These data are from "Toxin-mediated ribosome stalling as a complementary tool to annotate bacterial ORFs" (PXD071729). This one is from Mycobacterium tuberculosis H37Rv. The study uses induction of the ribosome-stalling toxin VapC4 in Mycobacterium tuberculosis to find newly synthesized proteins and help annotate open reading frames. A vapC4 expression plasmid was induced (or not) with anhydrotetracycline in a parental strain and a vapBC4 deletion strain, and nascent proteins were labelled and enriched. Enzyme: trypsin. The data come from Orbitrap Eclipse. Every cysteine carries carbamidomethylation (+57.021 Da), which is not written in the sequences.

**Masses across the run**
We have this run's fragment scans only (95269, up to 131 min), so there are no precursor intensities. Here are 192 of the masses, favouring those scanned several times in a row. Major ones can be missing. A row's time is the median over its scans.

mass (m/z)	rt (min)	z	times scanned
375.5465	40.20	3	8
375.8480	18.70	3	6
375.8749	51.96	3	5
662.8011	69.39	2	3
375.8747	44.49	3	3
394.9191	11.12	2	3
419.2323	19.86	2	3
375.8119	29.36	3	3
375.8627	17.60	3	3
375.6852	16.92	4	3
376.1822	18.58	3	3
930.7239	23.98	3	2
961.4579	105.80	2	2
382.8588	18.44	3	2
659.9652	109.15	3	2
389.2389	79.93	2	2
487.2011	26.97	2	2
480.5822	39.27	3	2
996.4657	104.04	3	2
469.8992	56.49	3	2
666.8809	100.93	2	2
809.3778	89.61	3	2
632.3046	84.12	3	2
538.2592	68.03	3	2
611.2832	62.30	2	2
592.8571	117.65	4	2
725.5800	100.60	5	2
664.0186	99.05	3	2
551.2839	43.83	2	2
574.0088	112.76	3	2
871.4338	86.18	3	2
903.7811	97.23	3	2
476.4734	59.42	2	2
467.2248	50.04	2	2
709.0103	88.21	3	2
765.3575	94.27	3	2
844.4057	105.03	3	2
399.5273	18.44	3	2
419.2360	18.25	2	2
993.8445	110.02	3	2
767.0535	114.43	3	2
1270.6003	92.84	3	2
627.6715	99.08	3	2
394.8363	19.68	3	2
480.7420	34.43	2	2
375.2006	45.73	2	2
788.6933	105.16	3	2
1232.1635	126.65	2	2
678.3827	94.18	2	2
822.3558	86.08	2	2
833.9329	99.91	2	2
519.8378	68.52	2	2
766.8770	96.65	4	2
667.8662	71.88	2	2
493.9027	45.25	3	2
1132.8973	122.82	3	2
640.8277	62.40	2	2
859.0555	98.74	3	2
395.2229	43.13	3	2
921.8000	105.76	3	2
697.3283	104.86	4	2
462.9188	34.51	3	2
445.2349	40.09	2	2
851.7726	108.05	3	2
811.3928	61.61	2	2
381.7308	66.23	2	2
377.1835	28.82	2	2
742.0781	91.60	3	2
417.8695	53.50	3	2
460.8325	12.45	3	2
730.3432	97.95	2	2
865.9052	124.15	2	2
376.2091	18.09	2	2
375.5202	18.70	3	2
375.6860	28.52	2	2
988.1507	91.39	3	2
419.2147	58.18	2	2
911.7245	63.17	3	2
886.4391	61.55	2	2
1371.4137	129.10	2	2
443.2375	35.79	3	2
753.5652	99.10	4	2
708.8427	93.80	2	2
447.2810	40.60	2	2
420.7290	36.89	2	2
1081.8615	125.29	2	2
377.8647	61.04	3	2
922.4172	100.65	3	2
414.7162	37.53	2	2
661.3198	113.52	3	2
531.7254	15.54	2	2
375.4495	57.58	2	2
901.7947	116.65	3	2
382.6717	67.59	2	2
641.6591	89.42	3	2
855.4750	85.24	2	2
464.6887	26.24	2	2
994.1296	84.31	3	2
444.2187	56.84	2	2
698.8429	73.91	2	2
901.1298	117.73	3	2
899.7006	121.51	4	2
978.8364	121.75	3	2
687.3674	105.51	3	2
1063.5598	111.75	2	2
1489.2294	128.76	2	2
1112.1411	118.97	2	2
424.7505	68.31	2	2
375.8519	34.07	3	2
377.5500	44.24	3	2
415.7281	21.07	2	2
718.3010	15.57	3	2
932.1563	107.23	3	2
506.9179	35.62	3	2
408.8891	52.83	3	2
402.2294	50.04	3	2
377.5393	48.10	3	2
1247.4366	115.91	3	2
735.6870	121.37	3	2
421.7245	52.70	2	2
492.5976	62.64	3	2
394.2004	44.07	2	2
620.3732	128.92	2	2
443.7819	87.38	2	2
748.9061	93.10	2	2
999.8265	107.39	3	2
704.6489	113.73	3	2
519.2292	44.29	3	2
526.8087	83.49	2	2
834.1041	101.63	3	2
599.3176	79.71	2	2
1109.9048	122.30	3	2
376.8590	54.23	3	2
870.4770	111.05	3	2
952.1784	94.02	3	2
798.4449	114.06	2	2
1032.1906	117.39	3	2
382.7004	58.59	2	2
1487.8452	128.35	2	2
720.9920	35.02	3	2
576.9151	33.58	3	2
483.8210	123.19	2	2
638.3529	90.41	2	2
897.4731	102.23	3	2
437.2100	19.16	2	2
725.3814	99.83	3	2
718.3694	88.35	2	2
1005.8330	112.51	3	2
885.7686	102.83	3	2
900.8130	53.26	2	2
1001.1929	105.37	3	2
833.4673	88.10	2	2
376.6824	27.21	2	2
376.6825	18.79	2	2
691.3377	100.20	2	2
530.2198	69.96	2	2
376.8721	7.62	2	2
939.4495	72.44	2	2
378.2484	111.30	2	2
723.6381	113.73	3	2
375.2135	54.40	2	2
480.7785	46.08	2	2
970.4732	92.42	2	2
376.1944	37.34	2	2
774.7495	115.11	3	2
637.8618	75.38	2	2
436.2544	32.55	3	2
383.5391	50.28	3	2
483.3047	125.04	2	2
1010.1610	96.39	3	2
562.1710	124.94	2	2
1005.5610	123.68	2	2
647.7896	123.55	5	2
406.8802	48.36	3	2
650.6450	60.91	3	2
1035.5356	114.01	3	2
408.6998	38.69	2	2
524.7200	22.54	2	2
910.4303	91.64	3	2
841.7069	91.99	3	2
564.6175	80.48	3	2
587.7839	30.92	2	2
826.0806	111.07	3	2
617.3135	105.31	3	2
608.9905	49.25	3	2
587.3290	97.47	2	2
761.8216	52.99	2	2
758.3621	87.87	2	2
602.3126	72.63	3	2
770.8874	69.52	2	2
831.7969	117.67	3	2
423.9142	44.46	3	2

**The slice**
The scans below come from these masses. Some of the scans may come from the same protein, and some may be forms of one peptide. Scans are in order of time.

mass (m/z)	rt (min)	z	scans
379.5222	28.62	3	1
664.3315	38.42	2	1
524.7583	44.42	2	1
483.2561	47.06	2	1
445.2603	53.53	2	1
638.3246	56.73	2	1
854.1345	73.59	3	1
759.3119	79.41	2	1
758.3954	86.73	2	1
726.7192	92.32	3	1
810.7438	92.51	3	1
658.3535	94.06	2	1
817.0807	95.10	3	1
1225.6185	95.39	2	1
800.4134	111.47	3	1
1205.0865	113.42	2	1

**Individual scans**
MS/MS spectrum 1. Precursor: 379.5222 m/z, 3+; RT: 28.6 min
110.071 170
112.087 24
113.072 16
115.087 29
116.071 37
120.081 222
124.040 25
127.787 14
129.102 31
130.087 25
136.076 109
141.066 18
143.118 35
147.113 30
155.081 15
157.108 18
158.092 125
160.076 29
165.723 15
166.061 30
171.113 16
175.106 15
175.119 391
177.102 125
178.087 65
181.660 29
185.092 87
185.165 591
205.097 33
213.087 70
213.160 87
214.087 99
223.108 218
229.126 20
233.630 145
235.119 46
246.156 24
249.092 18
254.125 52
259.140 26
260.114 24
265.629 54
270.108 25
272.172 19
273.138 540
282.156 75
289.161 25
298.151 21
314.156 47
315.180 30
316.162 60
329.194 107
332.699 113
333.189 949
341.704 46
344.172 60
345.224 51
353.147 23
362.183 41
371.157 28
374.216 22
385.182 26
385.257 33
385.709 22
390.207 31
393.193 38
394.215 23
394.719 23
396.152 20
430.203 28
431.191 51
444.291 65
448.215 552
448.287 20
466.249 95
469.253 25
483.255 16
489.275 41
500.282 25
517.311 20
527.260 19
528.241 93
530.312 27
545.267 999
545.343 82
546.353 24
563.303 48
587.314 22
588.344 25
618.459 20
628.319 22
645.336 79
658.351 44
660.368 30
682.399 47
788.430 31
Proposed sequence: SYGM(+15.99)HTVVAR
Match probability: 99%
Peak labels: 110.071 immonium H; 112.087 immonium R-NH3; 136.076 immonium Y; 157.108 y1-H2O; 158.092 y1-NH3; 175.119 y1; 223.108 a2; 246.156 y2; 332.699 y6-H2O²⁺; 333.189 y6-NH3²⁺; 341.704 y6²⁺; 345.224 y3; 444.291 y4; 545.343 y5; 682.399 y6

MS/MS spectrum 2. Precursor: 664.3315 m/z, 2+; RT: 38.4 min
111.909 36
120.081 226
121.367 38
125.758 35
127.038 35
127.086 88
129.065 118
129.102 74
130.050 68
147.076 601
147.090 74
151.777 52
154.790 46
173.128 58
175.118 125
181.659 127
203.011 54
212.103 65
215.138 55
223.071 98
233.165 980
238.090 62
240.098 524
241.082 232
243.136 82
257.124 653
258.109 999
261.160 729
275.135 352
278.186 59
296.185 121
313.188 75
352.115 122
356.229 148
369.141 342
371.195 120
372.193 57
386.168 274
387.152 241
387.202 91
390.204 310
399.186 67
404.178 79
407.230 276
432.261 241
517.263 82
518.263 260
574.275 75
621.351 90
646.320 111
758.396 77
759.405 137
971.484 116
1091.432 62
Proposed sequence: no peptide assigned

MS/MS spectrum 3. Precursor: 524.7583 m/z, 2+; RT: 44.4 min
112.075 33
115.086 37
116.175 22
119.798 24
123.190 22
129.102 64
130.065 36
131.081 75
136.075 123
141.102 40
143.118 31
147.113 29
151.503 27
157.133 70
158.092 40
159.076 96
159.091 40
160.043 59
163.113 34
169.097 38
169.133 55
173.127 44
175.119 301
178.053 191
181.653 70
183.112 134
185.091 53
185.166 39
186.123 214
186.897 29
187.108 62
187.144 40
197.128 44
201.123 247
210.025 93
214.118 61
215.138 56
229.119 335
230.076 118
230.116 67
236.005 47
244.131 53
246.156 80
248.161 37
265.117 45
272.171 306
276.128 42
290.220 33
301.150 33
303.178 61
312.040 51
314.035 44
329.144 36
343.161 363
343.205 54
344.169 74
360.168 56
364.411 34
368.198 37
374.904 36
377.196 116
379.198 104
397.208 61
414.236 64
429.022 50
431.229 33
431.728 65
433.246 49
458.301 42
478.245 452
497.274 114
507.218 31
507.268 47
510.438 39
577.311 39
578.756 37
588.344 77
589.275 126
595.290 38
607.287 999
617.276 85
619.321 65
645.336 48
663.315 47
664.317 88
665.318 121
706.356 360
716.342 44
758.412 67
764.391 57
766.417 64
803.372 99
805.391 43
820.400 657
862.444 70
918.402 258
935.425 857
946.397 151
Proposed sequence: IDNVETMAR
Match probability: 99%
Peak labels: 158.092 y1-NH3; 175.119 y1; 186.123 internal NV-CO; 201.123 a2; 214.118 internal NV; 229.119 b2; 230.076 internal DN; 246.156 y2; 329.144 internal DNV; 343.161 b3; 360.168 y3-NH3; 377.196 y3; 478.245 y4; 589.275 y5-H2O; 607.287 y5; 706.356 y6; 820.400 y7; 918.402 y8-NH3; 935.425 y8

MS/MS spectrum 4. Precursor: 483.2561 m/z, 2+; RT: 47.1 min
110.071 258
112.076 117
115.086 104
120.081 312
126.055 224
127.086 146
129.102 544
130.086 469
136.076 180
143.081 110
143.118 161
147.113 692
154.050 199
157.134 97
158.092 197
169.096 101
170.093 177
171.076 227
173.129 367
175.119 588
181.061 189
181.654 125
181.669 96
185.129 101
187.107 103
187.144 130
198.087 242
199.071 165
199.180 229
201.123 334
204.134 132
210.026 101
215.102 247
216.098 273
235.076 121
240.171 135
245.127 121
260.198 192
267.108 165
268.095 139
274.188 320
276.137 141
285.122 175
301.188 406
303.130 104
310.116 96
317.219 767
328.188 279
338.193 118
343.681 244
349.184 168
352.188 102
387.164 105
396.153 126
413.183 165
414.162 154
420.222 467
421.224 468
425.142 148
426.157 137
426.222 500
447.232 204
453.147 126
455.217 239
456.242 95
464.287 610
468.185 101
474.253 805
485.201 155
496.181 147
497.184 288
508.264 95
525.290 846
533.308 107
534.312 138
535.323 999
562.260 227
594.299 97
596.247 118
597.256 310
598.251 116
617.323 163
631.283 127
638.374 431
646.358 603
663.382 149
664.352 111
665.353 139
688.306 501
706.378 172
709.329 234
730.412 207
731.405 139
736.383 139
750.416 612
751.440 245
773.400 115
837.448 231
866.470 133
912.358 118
Proposed sequence: QSSQAFGLK
Match probability: 99%
Peak labels: 120.081 immonium F; 129.102 y1-H2O; 130.086 y1-NH3; 147.113 y1; 198.087 b2-H2O; 199.071 b2-NH3; 216.098 b2; 260.198 y2; 276.137 internal AFG; 285.122 b3-H2O; 303.130 b3; 317.219 y3; 413.183 b4-H2O; 414.162 b4-NH3; 464.287 y4; 474.253 p-H2O²⁺; 485.201 b5-NH3; 535.323 y5; 631.283 b6-H2O; 646.358 y6-NH3; 663.382 y6; 688.306 b7-H2O; 750.416 y7; 837.448 y8
Looks chimeric with: VDLIVGHGR, 2+, precursor 483.28. Ions: 175.119 y1; 215.102 b2; 328.188 b3; 426.222 y4; 525.290 y5; 638.374 y6

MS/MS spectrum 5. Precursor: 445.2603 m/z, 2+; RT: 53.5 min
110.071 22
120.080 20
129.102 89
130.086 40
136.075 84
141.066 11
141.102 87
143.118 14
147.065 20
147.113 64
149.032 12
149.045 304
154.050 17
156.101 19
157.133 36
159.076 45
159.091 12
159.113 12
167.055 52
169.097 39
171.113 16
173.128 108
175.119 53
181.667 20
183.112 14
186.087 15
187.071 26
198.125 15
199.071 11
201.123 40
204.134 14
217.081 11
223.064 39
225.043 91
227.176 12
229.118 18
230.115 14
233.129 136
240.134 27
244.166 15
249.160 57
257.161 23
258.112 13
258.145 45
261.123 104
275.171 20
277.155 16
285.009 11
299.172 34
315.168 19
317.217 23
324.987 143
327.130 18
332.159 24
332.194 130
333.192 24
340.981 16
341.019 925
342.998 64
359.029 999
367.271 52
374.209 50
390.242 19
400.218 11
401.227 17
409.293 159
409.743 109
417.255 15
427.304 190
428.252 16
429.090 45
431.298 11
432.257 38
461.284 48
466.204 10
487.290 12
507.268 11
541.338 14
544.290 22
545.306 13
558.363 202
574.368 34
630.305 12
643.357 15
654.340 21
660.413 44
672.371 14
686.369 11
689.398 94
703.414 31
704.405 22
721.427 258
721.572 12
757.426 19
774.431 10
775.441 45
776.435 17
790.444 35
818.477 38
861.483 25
Proposed sequence: APYILGQK
Match probability: 99%
Peak labels: 129.102 y1-H2O; 130.086 y1-NH3; 136.075 immonium Y; 141.102 a2; 147.113 y1; 169.097 b2; 257.161 y2-H2O; 258.145 y2-NH3; 275.171 y2; 315.168 y3-NH3; 332.159 b3; 332.194 y3; 401.227 y7-NH3²⁺; 409.743 y7²⁺; 428.252 y4-NH3; 541.338 y5-NH3; 558.363 y5; 704.405 y6-NH3; 721.427 y6; 818.477 y7

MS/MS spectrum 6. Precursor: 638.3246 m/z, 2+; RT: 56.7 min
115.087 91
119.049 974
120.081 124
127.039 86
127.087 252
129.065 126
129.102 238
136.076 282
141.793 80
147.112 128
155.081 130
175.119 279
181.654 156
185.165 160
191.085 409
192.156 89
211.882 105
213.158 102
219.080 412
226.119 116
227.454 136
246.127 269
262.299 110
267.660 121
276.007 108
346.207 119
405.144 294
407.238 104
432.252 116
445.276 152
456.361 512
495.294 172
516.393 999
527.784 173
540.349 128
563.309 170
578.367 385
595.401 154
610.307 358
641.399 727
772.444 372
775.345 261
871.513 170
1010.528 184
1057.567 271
Proposed sequence: M(+15.99)AGEVMPVVQAK
Match probability: 99%
Peak labels: 129.102 y1-H2O; 147.112 y1; 155.081 b2-CH4SO; 191.085 a2; 219.080 b2; 346.207 y3; 405.144 b4; 445.276 y4; 495.294 internal PVVQA; 641.399 y6; 772.444 y7; 871.513 y8; 1057.567 y10

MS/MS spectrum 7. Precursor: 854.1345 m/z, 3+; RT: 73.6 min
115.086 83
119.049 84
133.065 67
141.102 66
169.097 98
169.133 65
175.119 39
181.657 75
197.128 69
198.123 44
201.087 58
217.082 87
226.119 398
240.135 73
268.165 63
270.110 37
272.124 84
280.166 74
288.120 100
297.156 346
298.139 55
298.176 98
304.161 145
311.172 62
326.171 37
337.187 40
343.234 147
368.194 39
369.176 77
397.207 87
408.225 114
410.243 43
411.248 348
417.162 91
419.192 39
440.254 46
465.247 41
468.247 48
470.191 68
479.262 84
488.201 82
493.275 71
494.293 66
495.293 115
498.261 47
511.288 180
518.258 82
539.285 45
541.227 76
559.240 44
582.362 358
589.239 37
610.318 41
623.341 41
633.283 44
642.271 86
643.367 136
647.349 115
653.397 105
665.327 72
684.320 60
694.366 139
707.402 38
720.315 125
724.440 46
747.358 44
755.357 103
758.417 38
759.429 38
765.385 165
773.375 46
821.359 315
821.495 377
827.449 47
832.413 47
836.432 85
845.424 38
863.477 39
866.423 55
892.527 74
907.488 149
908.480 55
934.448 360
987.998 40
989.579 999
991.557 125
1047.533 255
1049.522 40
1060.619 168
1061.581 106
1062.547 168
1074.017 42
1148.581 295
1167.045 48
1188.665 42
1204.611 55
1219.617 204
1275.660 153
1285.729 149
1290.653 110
Proposed sequence: AAAPVTPVEAPAEAPQAPAPAAPAAPVK
Match probability: 99%
Peak labels: 115.086 a2; 240.135 internal AAP; 268.165 internal APV; 272.124 internal AEA; 280.166 internal PVT-H2O; 297.156 internal APQ; 298.139 internal EAP; 298.176 internal PVT; 311.172 b4; 326.171 internal PVE; 337.187 internal APAP; 343.234 y3; 368.194 internal APQA; 369.176 internal EAPA; 397.207 internal PVEA; 408.225 internal PAPAA; 410.243 b5; 411.248 y9²⁺; 465.247 internal PQAPA; 479.262 internal PAAPAA; 493.275 b6-H2O; 495.293 y11²⁺; 511.288 b6; 582.362 y6; 623.341 internal PVTPVE; 643.367 y14²⁺; 653.397 y7; 707.402 b8; 724.440 y8; 821.495 y9; 827.449 y18²⁺; 892.527 y10; 907.488 b10; 989.579 y11; 1060.619 y12; 1188.665 y13; 1275.660 b14; 1285.729 y14
Looks chimeric with: TDAEAATLITSDVDER, 2+, precursor 853.91. Ions: 175.119 y1; 217.082 b2; 288.120 b3; 304.161 y2; 417.162 b4; 419.192 y3; 488.201 b5; 518.258 y4; 559.240 b6; 633.283 y5; 720.315 y6; 821.359 y7; 934.448 y8; 1047.533 y9; 1148.581 y10; 1219.617 y11; 1290.653 y12

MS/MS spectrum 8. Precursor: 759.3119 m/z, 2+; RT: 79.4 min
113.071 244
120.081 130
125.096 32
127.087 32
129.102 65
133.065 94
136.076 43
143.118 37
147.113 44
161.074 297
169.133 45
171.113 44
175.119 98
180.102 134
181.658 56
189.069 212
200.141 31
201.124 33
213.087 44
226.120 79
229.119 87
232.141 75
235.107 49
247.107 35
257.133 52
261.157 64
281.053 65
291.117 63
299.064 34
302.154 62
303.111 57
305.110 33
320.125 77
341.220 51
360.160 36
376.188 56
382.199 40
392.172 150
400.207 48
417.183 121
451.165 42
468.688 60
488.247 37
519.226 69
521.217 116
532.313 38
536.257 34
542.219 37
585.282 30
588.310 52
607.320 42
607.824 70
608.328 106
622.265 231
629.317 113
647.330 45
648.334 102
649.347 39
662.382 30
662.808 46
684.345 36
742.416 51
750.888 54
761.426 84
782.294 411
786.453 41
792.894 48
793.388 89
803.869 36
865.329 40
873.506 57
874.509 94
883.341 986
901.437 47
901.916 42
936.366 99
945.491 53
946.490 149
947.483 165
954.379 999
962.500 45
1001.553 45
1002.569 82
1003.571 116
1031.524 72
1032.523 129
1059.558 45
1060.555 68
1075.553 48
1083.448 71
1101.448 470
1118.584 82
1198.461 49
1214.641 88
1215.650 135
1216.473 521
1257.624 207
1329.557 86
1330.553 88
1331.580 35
Proposed sequence: GMLDFATCTECGR
Match probability: 99%
Peak labels: 120.081 immonium F; 161.074 a2; 175.119 y1; 189.069 b2; 201.124 internal LD-CO; 229.119 internal LD; 232.141 y2; 302.154 b3; 360.160 internal MLD; 376.188 internal LDF; 392.172 y3; 417.183 b4; 468.688 y8-H2O²⁺; 521.217 y4; 542.219 y9-H2O²⁺; 622.265 y5; 782.294 y6; 865.329 y7-H2O; 883.341 y7; 936.366 y8-H2O; 954.379 y8; 1101.448 y9; 1198.461 y10-H2O; 1216.473 y10; 1329.557 y11; 1330.553 y11 M+1

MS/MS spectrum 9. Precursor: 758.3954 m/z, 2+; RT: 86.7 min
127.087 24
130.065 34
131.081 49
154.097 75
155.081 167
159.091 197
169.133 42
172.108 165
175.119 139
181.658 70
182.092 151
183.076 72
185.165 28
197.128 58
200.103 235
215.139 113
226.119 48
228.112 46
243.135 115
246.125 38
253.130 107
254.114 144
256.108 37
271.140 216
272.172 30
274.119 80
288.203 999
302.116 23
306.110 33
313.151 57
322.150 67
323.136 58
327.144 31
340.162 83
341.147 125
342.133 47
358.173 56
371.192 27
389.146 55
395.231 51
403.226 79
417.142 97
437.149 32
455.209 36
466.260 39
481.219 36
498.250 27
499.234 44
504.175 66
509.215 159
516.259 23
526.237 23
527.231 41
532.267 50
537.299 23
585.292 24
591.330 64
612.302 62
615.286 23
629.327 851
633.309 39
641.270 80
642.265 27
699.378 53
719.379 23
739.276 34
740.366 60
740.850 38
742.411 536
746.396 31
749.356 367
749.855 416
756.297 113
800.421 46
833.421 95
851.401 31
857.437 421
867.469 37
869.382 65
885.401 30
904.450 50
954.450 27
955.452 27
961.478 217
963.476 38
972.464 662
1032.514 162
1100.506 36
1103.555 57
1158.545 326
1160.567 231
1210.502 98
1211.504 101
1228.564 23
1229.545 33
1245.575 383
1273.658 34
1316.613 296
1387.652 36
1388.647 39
Proposed sequence: ELIGAAGASLTEMPR
Match probability: 90%
Peak labels: 175.119 y1; 215.139 a2; 243.135 b2; 272.172 y2; 395.231 b4-H2O; 466.260 b5-H2O; 537.299 b6-H2O; 615.286 y5-H2O; 633.309 y5; 746.396 y6; 833.421 y7; 904.450 y8; 961.478 y9; 1032.514 y10; 1103.555 y11; 1160.567 y12; 1273.658 y13
Looks chimeric with: QAASWDDLPEDIR, 2+, precursor 758.36. Ions: 200.103 b2; 271.140 b3; 288.203 y2; 358.173 b4; 629.327 y5; 742.411 y6; 857.437 y7; 972.464 y8; 1158.545 y9; 1245.575 y10; 1316.613 y11; 1387.652 y12

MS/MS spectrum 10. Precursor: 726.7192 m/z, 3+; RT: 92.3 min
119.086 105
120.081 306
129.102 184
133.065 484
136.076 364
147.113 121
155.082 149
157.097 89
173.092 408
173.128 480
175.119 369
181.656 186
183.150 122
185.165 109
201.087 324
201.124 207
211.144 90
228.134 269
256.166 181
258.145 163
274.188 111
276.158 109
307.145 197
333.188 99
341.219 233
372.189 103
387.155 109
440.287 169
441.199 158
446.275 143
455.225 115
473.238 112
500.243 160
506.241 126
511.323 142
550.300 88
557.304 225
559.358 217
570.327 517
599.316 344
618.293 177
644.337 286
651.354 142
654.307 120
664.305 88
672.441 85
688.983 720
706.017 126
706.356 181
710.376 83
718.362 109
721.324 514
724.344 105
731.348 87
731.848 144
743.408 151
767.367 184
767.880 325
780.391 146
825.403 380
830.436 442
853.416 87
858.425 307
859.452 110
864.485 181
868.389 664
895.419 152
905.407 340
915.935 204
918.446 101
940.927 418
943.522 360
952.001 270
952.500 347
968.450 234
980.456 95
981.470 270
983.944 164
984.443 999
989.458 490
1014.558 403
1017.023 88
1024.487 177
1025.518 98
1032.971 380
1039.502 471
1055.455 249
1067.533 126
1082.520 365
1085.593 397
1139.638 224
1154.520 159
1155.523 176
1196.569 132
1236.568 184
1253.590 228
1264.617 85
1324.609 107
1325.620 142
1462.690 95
Proposed sequence: RDDIVPEVDPALLRPTDEK
Match probability: 90%
Peak labels: 129.102 y1-H2O; 147.113 y1; 258.145 y2-H2O; 276.158 y2; 387.155 b3; 500.243 b4; 570.327 y10²⁺; 599.316 b5; 825.403 b7; 952.001 b17²⁺; 952.500 b17²⁺ M+1; 1039.502 b9; 1139.638 y10
Looks chimeric with: GVVIAAISVSGPIDR, 2+, precursor 727.42. Ions: 157.097 b2; 175.119 y1; 256.166 b3; 440.287 b5; 511.323 b6; 557.304 y5; 644.337 y6; 743.408 y7; 830.436 y8; 943.522 y9; 1014.558 y10; 1085.593 y11

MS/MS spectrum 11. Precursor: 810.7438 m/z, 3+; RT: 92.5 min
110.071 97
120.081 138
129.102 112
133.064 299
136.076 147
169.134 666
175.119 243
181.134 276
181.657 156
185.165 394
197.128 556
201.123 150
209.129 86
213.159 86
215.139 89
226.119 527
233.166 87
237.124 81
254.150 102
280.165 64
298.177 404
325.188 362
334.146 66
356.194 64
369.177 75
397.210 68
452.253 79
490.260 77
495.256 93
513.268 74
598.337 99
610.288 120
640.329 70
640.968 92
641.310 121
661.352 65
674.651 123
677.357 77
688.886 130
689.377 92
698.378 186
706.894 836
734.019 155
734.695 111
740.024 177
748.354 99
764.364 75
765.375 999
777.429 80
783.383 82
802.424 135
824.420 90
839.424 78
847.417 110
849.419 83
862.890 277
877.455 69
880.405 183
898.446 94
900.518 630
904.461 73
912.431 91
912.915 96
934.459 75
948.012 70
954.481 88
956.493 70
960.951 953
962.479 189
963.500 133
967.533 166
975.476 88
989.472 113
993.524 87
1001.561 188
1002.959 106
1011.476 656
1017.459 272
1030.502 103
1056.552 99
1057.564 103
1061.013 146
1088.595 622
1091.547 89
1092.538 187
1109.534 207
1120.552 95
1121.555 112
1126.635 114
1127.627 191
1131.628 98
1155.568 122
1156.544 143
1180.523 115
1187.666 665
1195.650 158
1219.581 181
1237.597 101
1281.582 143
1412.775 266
Proposed sequence: LVPVTPVSQDITYHDPCYLGR
Match probability: 99%
Peak labels: 110.071 immonium H; 136.076 immonium Y; 175.119 y1; 185.165 a2; 213.159 b2; 280.165 internal PVT-H2O; 298.177 internal PVT; 640.329 internal PVSQDI; 740.024 y19³⁺; 748.354 y6-NH3; 765.375 y6; 824.420 b15-H2O²⁺; 862.890 y14²⁺; 880.405 y7; 912.431 y15²⁺; 960.951 y16²⁺; 1002.959 y17-NH3²⁺; 1011.476 y17²⁺; 1017.459 y8; 1061.013 y18²⁺; 1091.547 b19-NH3²⁺; 1109.534 y19²⁺; 1180.523 y9; 1281.582 y10

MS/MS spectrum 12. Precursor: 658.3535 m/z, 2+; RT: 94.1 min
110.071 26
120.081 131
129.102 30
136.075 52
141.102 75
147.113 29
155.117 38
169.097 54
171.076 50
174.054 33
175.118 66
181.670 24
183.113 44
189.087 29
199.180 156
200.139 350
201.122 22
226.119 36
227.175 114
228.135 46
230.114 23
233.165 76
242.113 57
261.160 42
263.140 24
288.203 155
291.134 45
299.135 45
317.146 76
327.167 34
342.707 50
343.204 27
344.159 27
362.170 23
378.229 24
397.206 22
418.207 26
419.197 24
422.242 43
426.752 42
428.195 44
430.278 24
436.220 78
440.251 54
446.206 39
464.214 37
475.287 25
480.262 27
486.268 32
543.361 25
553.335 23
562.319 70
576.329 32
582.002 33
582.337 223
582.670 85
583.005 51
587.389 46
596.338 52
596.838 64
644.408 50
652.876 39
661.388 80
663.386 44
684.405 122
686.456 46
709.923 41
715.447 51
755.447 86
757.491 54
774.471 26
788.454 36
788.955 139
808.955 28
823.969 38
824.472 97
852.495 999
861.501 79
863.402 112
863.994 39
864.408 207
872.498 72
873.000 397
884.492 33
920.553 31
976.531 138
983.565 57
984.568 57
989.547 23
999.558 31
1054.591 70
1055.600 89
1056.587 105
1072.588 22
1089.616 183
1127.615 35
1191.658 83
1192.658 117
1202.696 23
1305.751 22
Proposed sequence: STAGFPAPLADLR
Match probability: 99%
Peak labels: 120.081 immonium F; 171.076 b2-H2O; 175.118 y1; 189.087 b2; 230.114 internal TAG; 242.113 b3-H2O; 288.203 y2; 299.135 b4-H2O; 317.146 b4; 342.707 y6²⁺; 378.229 y7²⁺; 397.206 internal PLAD; 426.752 y8²⁺; 436.220 a5; 446.206 b5-H2O; 464.214 b5; 684.405 y6; 755.447 y7; 852.495 y8; 999.558 y9; 1056.587 y10; 1127.615 y11
Looks chimeric with: ILIDSLVSAGTVK, 2+, precursor 658.40. Ions: 147.113 y1; 227.175 b2; 475.287 y5; 562.319 y6; 661.388 y7; 774.471 y8; 861.501 y9; 976.531 y10; 1089.616 y11; 1202.696 y12

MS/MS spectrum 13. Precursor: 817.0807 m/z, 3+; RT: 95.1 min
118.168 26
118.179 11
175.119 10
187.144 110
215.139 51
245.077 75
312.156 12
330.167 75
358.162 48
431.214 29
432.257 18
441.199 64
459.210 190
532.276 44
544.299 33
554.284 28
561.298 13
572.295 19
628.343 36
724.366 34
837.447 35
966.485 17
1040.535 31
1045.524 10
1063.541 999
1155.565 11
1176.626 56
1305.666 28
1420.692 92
Proposed sequence: IIVAGSSAEYGFVDPSEVPINER
Match probability: 60%
Peak labels: 175.119 y1; 628.343 y5; 1040.535 y9; 1155.565 y10
Looks chimeric with: TIDEIPELYESAVR, 2+, precursor 817.92. Ions: 215.139 b2; 330.167 b3; 432.257 y4; 459.210 b4; 561.298 y5; 572.295 b5; 724.366 y6; 837.447 y7; 966.485 y8; 1063.541 y9; 1176.626 y10; 1305.666 y11; 1420.692 y12

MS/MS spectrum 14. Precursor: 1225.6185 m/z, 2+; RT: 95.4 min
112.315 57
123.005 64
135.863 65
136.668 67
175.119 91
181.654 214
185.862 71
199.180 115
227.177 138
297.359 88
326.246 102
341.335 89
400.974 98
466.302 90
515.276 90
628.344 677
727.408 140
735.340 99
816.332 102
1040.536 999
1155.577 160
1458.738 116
Proposed sequence: IIVAGSSAEYGFVDPSEVPINER at M+1
Match probability: 90%
Peak labels: 175.119 y1; 199.180 a2; 227.177 b2; 326.246 b3; 628.344 y5; 727.408 y6; 1040.536 y9; 1155.577 y10; 1458.738 y13

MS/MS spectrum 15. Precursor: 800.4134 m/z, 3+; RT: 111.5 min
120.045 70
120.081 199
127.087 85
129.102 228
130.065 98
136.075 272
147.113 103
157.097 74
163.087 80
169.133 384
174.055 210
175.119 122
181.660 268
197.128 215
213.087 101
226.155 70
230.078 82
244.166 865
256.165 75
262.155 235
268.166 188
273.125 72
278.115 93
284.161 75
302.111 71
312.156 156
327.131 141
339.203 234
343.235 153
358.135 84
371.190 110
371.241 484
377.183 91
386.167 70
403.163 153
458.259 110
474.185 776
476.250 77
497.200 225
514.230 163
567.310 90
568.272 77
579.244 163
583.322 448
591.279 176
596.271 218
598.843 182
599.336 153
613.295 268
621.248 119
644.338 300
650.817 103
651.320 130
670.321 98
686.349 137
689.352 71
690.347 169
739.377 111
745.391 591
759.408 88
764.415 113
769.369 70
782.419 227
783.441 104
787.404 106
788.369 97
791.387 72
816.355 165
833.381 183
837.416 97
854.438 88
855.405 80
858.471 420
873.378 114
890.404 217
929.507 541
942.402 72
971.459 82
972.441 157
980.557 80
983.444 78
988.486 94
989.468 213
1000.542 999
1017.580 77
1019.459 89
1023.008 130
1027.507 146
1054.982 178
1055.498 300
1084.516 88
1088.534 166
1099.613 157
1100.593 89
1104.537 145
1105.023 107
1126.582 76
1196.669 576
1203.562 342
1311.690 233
Proposed sequence: GVDNQVGYGVVDPVAALTWDVPK
Match probability: 99%
Peak labels: 129.102 a2; 136.075 immonium Y; 147.113 y1; 157.097 b2; 169.133 internal PV-CO; 197.128 internal PV; 213.087 internal DP; 226.155 y2-H2O; 230.078 internal DN; 244.166 y2; 256.165 internal GVV; 268.166 internal PVA; 278.115 internal GYG; 302.111 internal WD; 312.156 internal VDP; 339.203 internal PVAA; 343.235 y3; 358.135 internal DNQ; 371.190 internal GVVD; 377.183 internal VGYG; 386.167 b4; 403.163 internal TWD; 458.259 y4; 497.200 b5-NH3; 514.230 b5; 596.271 b6-NH3; 598.843 y11²⁺; 613.295 b6; 644.338 y5; 670.321 b7; 745.391 y6; 816.355 b8-NH3; 833.381 b8; 858.471 y7; 873.378 b9-NH3; 890.404 b9; 929.507 y8; 971.459 b10-H2O; 972.441 b10-NH3; 989.468 b10; 1000.542 y9; 1088.534 b11; 1099.613 y10; 1196.669 y11; 1203.562 b12; 1311.690 y12

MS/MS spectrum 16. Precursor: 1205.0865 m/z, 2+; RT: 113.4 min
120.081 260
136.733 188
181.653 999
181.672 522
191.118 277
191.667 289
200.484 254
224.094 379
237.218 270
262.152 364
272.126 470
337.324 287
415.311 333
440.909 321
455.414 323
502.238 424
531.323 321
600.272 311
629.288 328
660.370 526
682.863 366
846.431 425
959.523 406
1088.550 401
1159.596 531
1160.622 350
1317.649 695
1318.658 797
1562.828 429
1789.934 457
Proposed sequence: AEAFTTPELMSAAEIADELGVSR at M+1
Match probability: 90%
Peak labels: 120.081 immonium F; 262.152 y2; 272.126 b3; 502.238 b5-H2O; 531.323 y5; 660.370 y6; 846.431 y8; 959.523 y9; 1088.550 y10; 1159.596 y11; 1317.649 y13; 1318.658 y13 M+1

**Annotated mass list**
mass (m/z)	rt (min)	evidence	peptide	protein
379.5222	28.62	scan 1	SYGM(+15.99)HTVVAR	gca
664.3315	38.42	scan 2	unknown	-
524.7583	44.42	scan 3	IDNVETMAR	mycP5
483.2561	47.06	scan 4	QSSQAFGLK	mycP5
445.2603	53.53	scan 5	APYILGQK	Probable iron-sulfur-binding reductase (O33268)
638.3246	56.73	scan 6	M(+15.99)AGEVMPVVQAK	Helix-turn-helix domain-containing protein (I6YDM0)
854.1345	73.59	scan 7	AAAPVTPVEAPAEAPQAPAPAAPAAPVK	Probable iron-sulfur-binding reductase (O33268)
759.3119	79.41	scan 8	GMLDFATCTECGR	Probable iron-sulfur-binding reductase (O33268)
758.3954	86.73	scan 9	ELIGAAGASLTEMPR	Probable iron-sulfur-binding reductase (O33268)
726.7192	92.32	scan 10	RDDIVPEVDPALLRPTDEK	gca
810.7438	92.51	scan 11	LVPVTPVSQDITYHDPCYLGR	Probable iron-sulfur-binding reductase (O33268)
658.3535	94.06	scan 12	STAGFPAPLADLR	Helix-turn-helix domain-containing protein (I6YDM0)
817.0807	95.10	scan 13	IIVAGSSAEYGFVDPSEVPINER (uncertain)	gca, if the peptide is right
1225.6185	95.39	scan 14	IIVAGSSAEYGFVDPSEVPINER at M+1	gca
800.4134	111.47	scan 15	GVDNQVGYGVVDPVAALTWDVPK	mycP5
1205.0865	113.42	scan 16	AEAFTTPELMSAAEIADELGVSR at M+1	Helix-turn-helix domain-containing protein (I6YDM0)

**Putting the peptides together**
- Scans 1, 10 and 14: 3 peptides of Possible GDP-mannose 4,6-dehydratase Gca (GDP-D-mannose dehydratase) (gca, O53634). These scans cover residues 111-133, 159-168 and 258-276 of its 318 residues. Scan 13 may belong here too.
- Scans 3, 4 and 15: 3 peptides of Mycosin-5 (mycP5, O53945). These scans cover residues 283-291, 306-314 and 505-527 of its 585 residues.
- Scans 5, 7, 8, 9 and 11: 5 peptides of Probable iron-sulfur-binding reductase (Rv0338c, O33268). These scans cover residues 288-300, 331-338, 597-617, 627-641 and 750-777 of its 882 residues.
- Scans 6, 12 and 16: 3 peptides of Helix-turn-helix domain-containing protein (Rv2516c, I6YDM0). These scans cover residues 61-72, 89-111 and 119-131 of its 267 residues.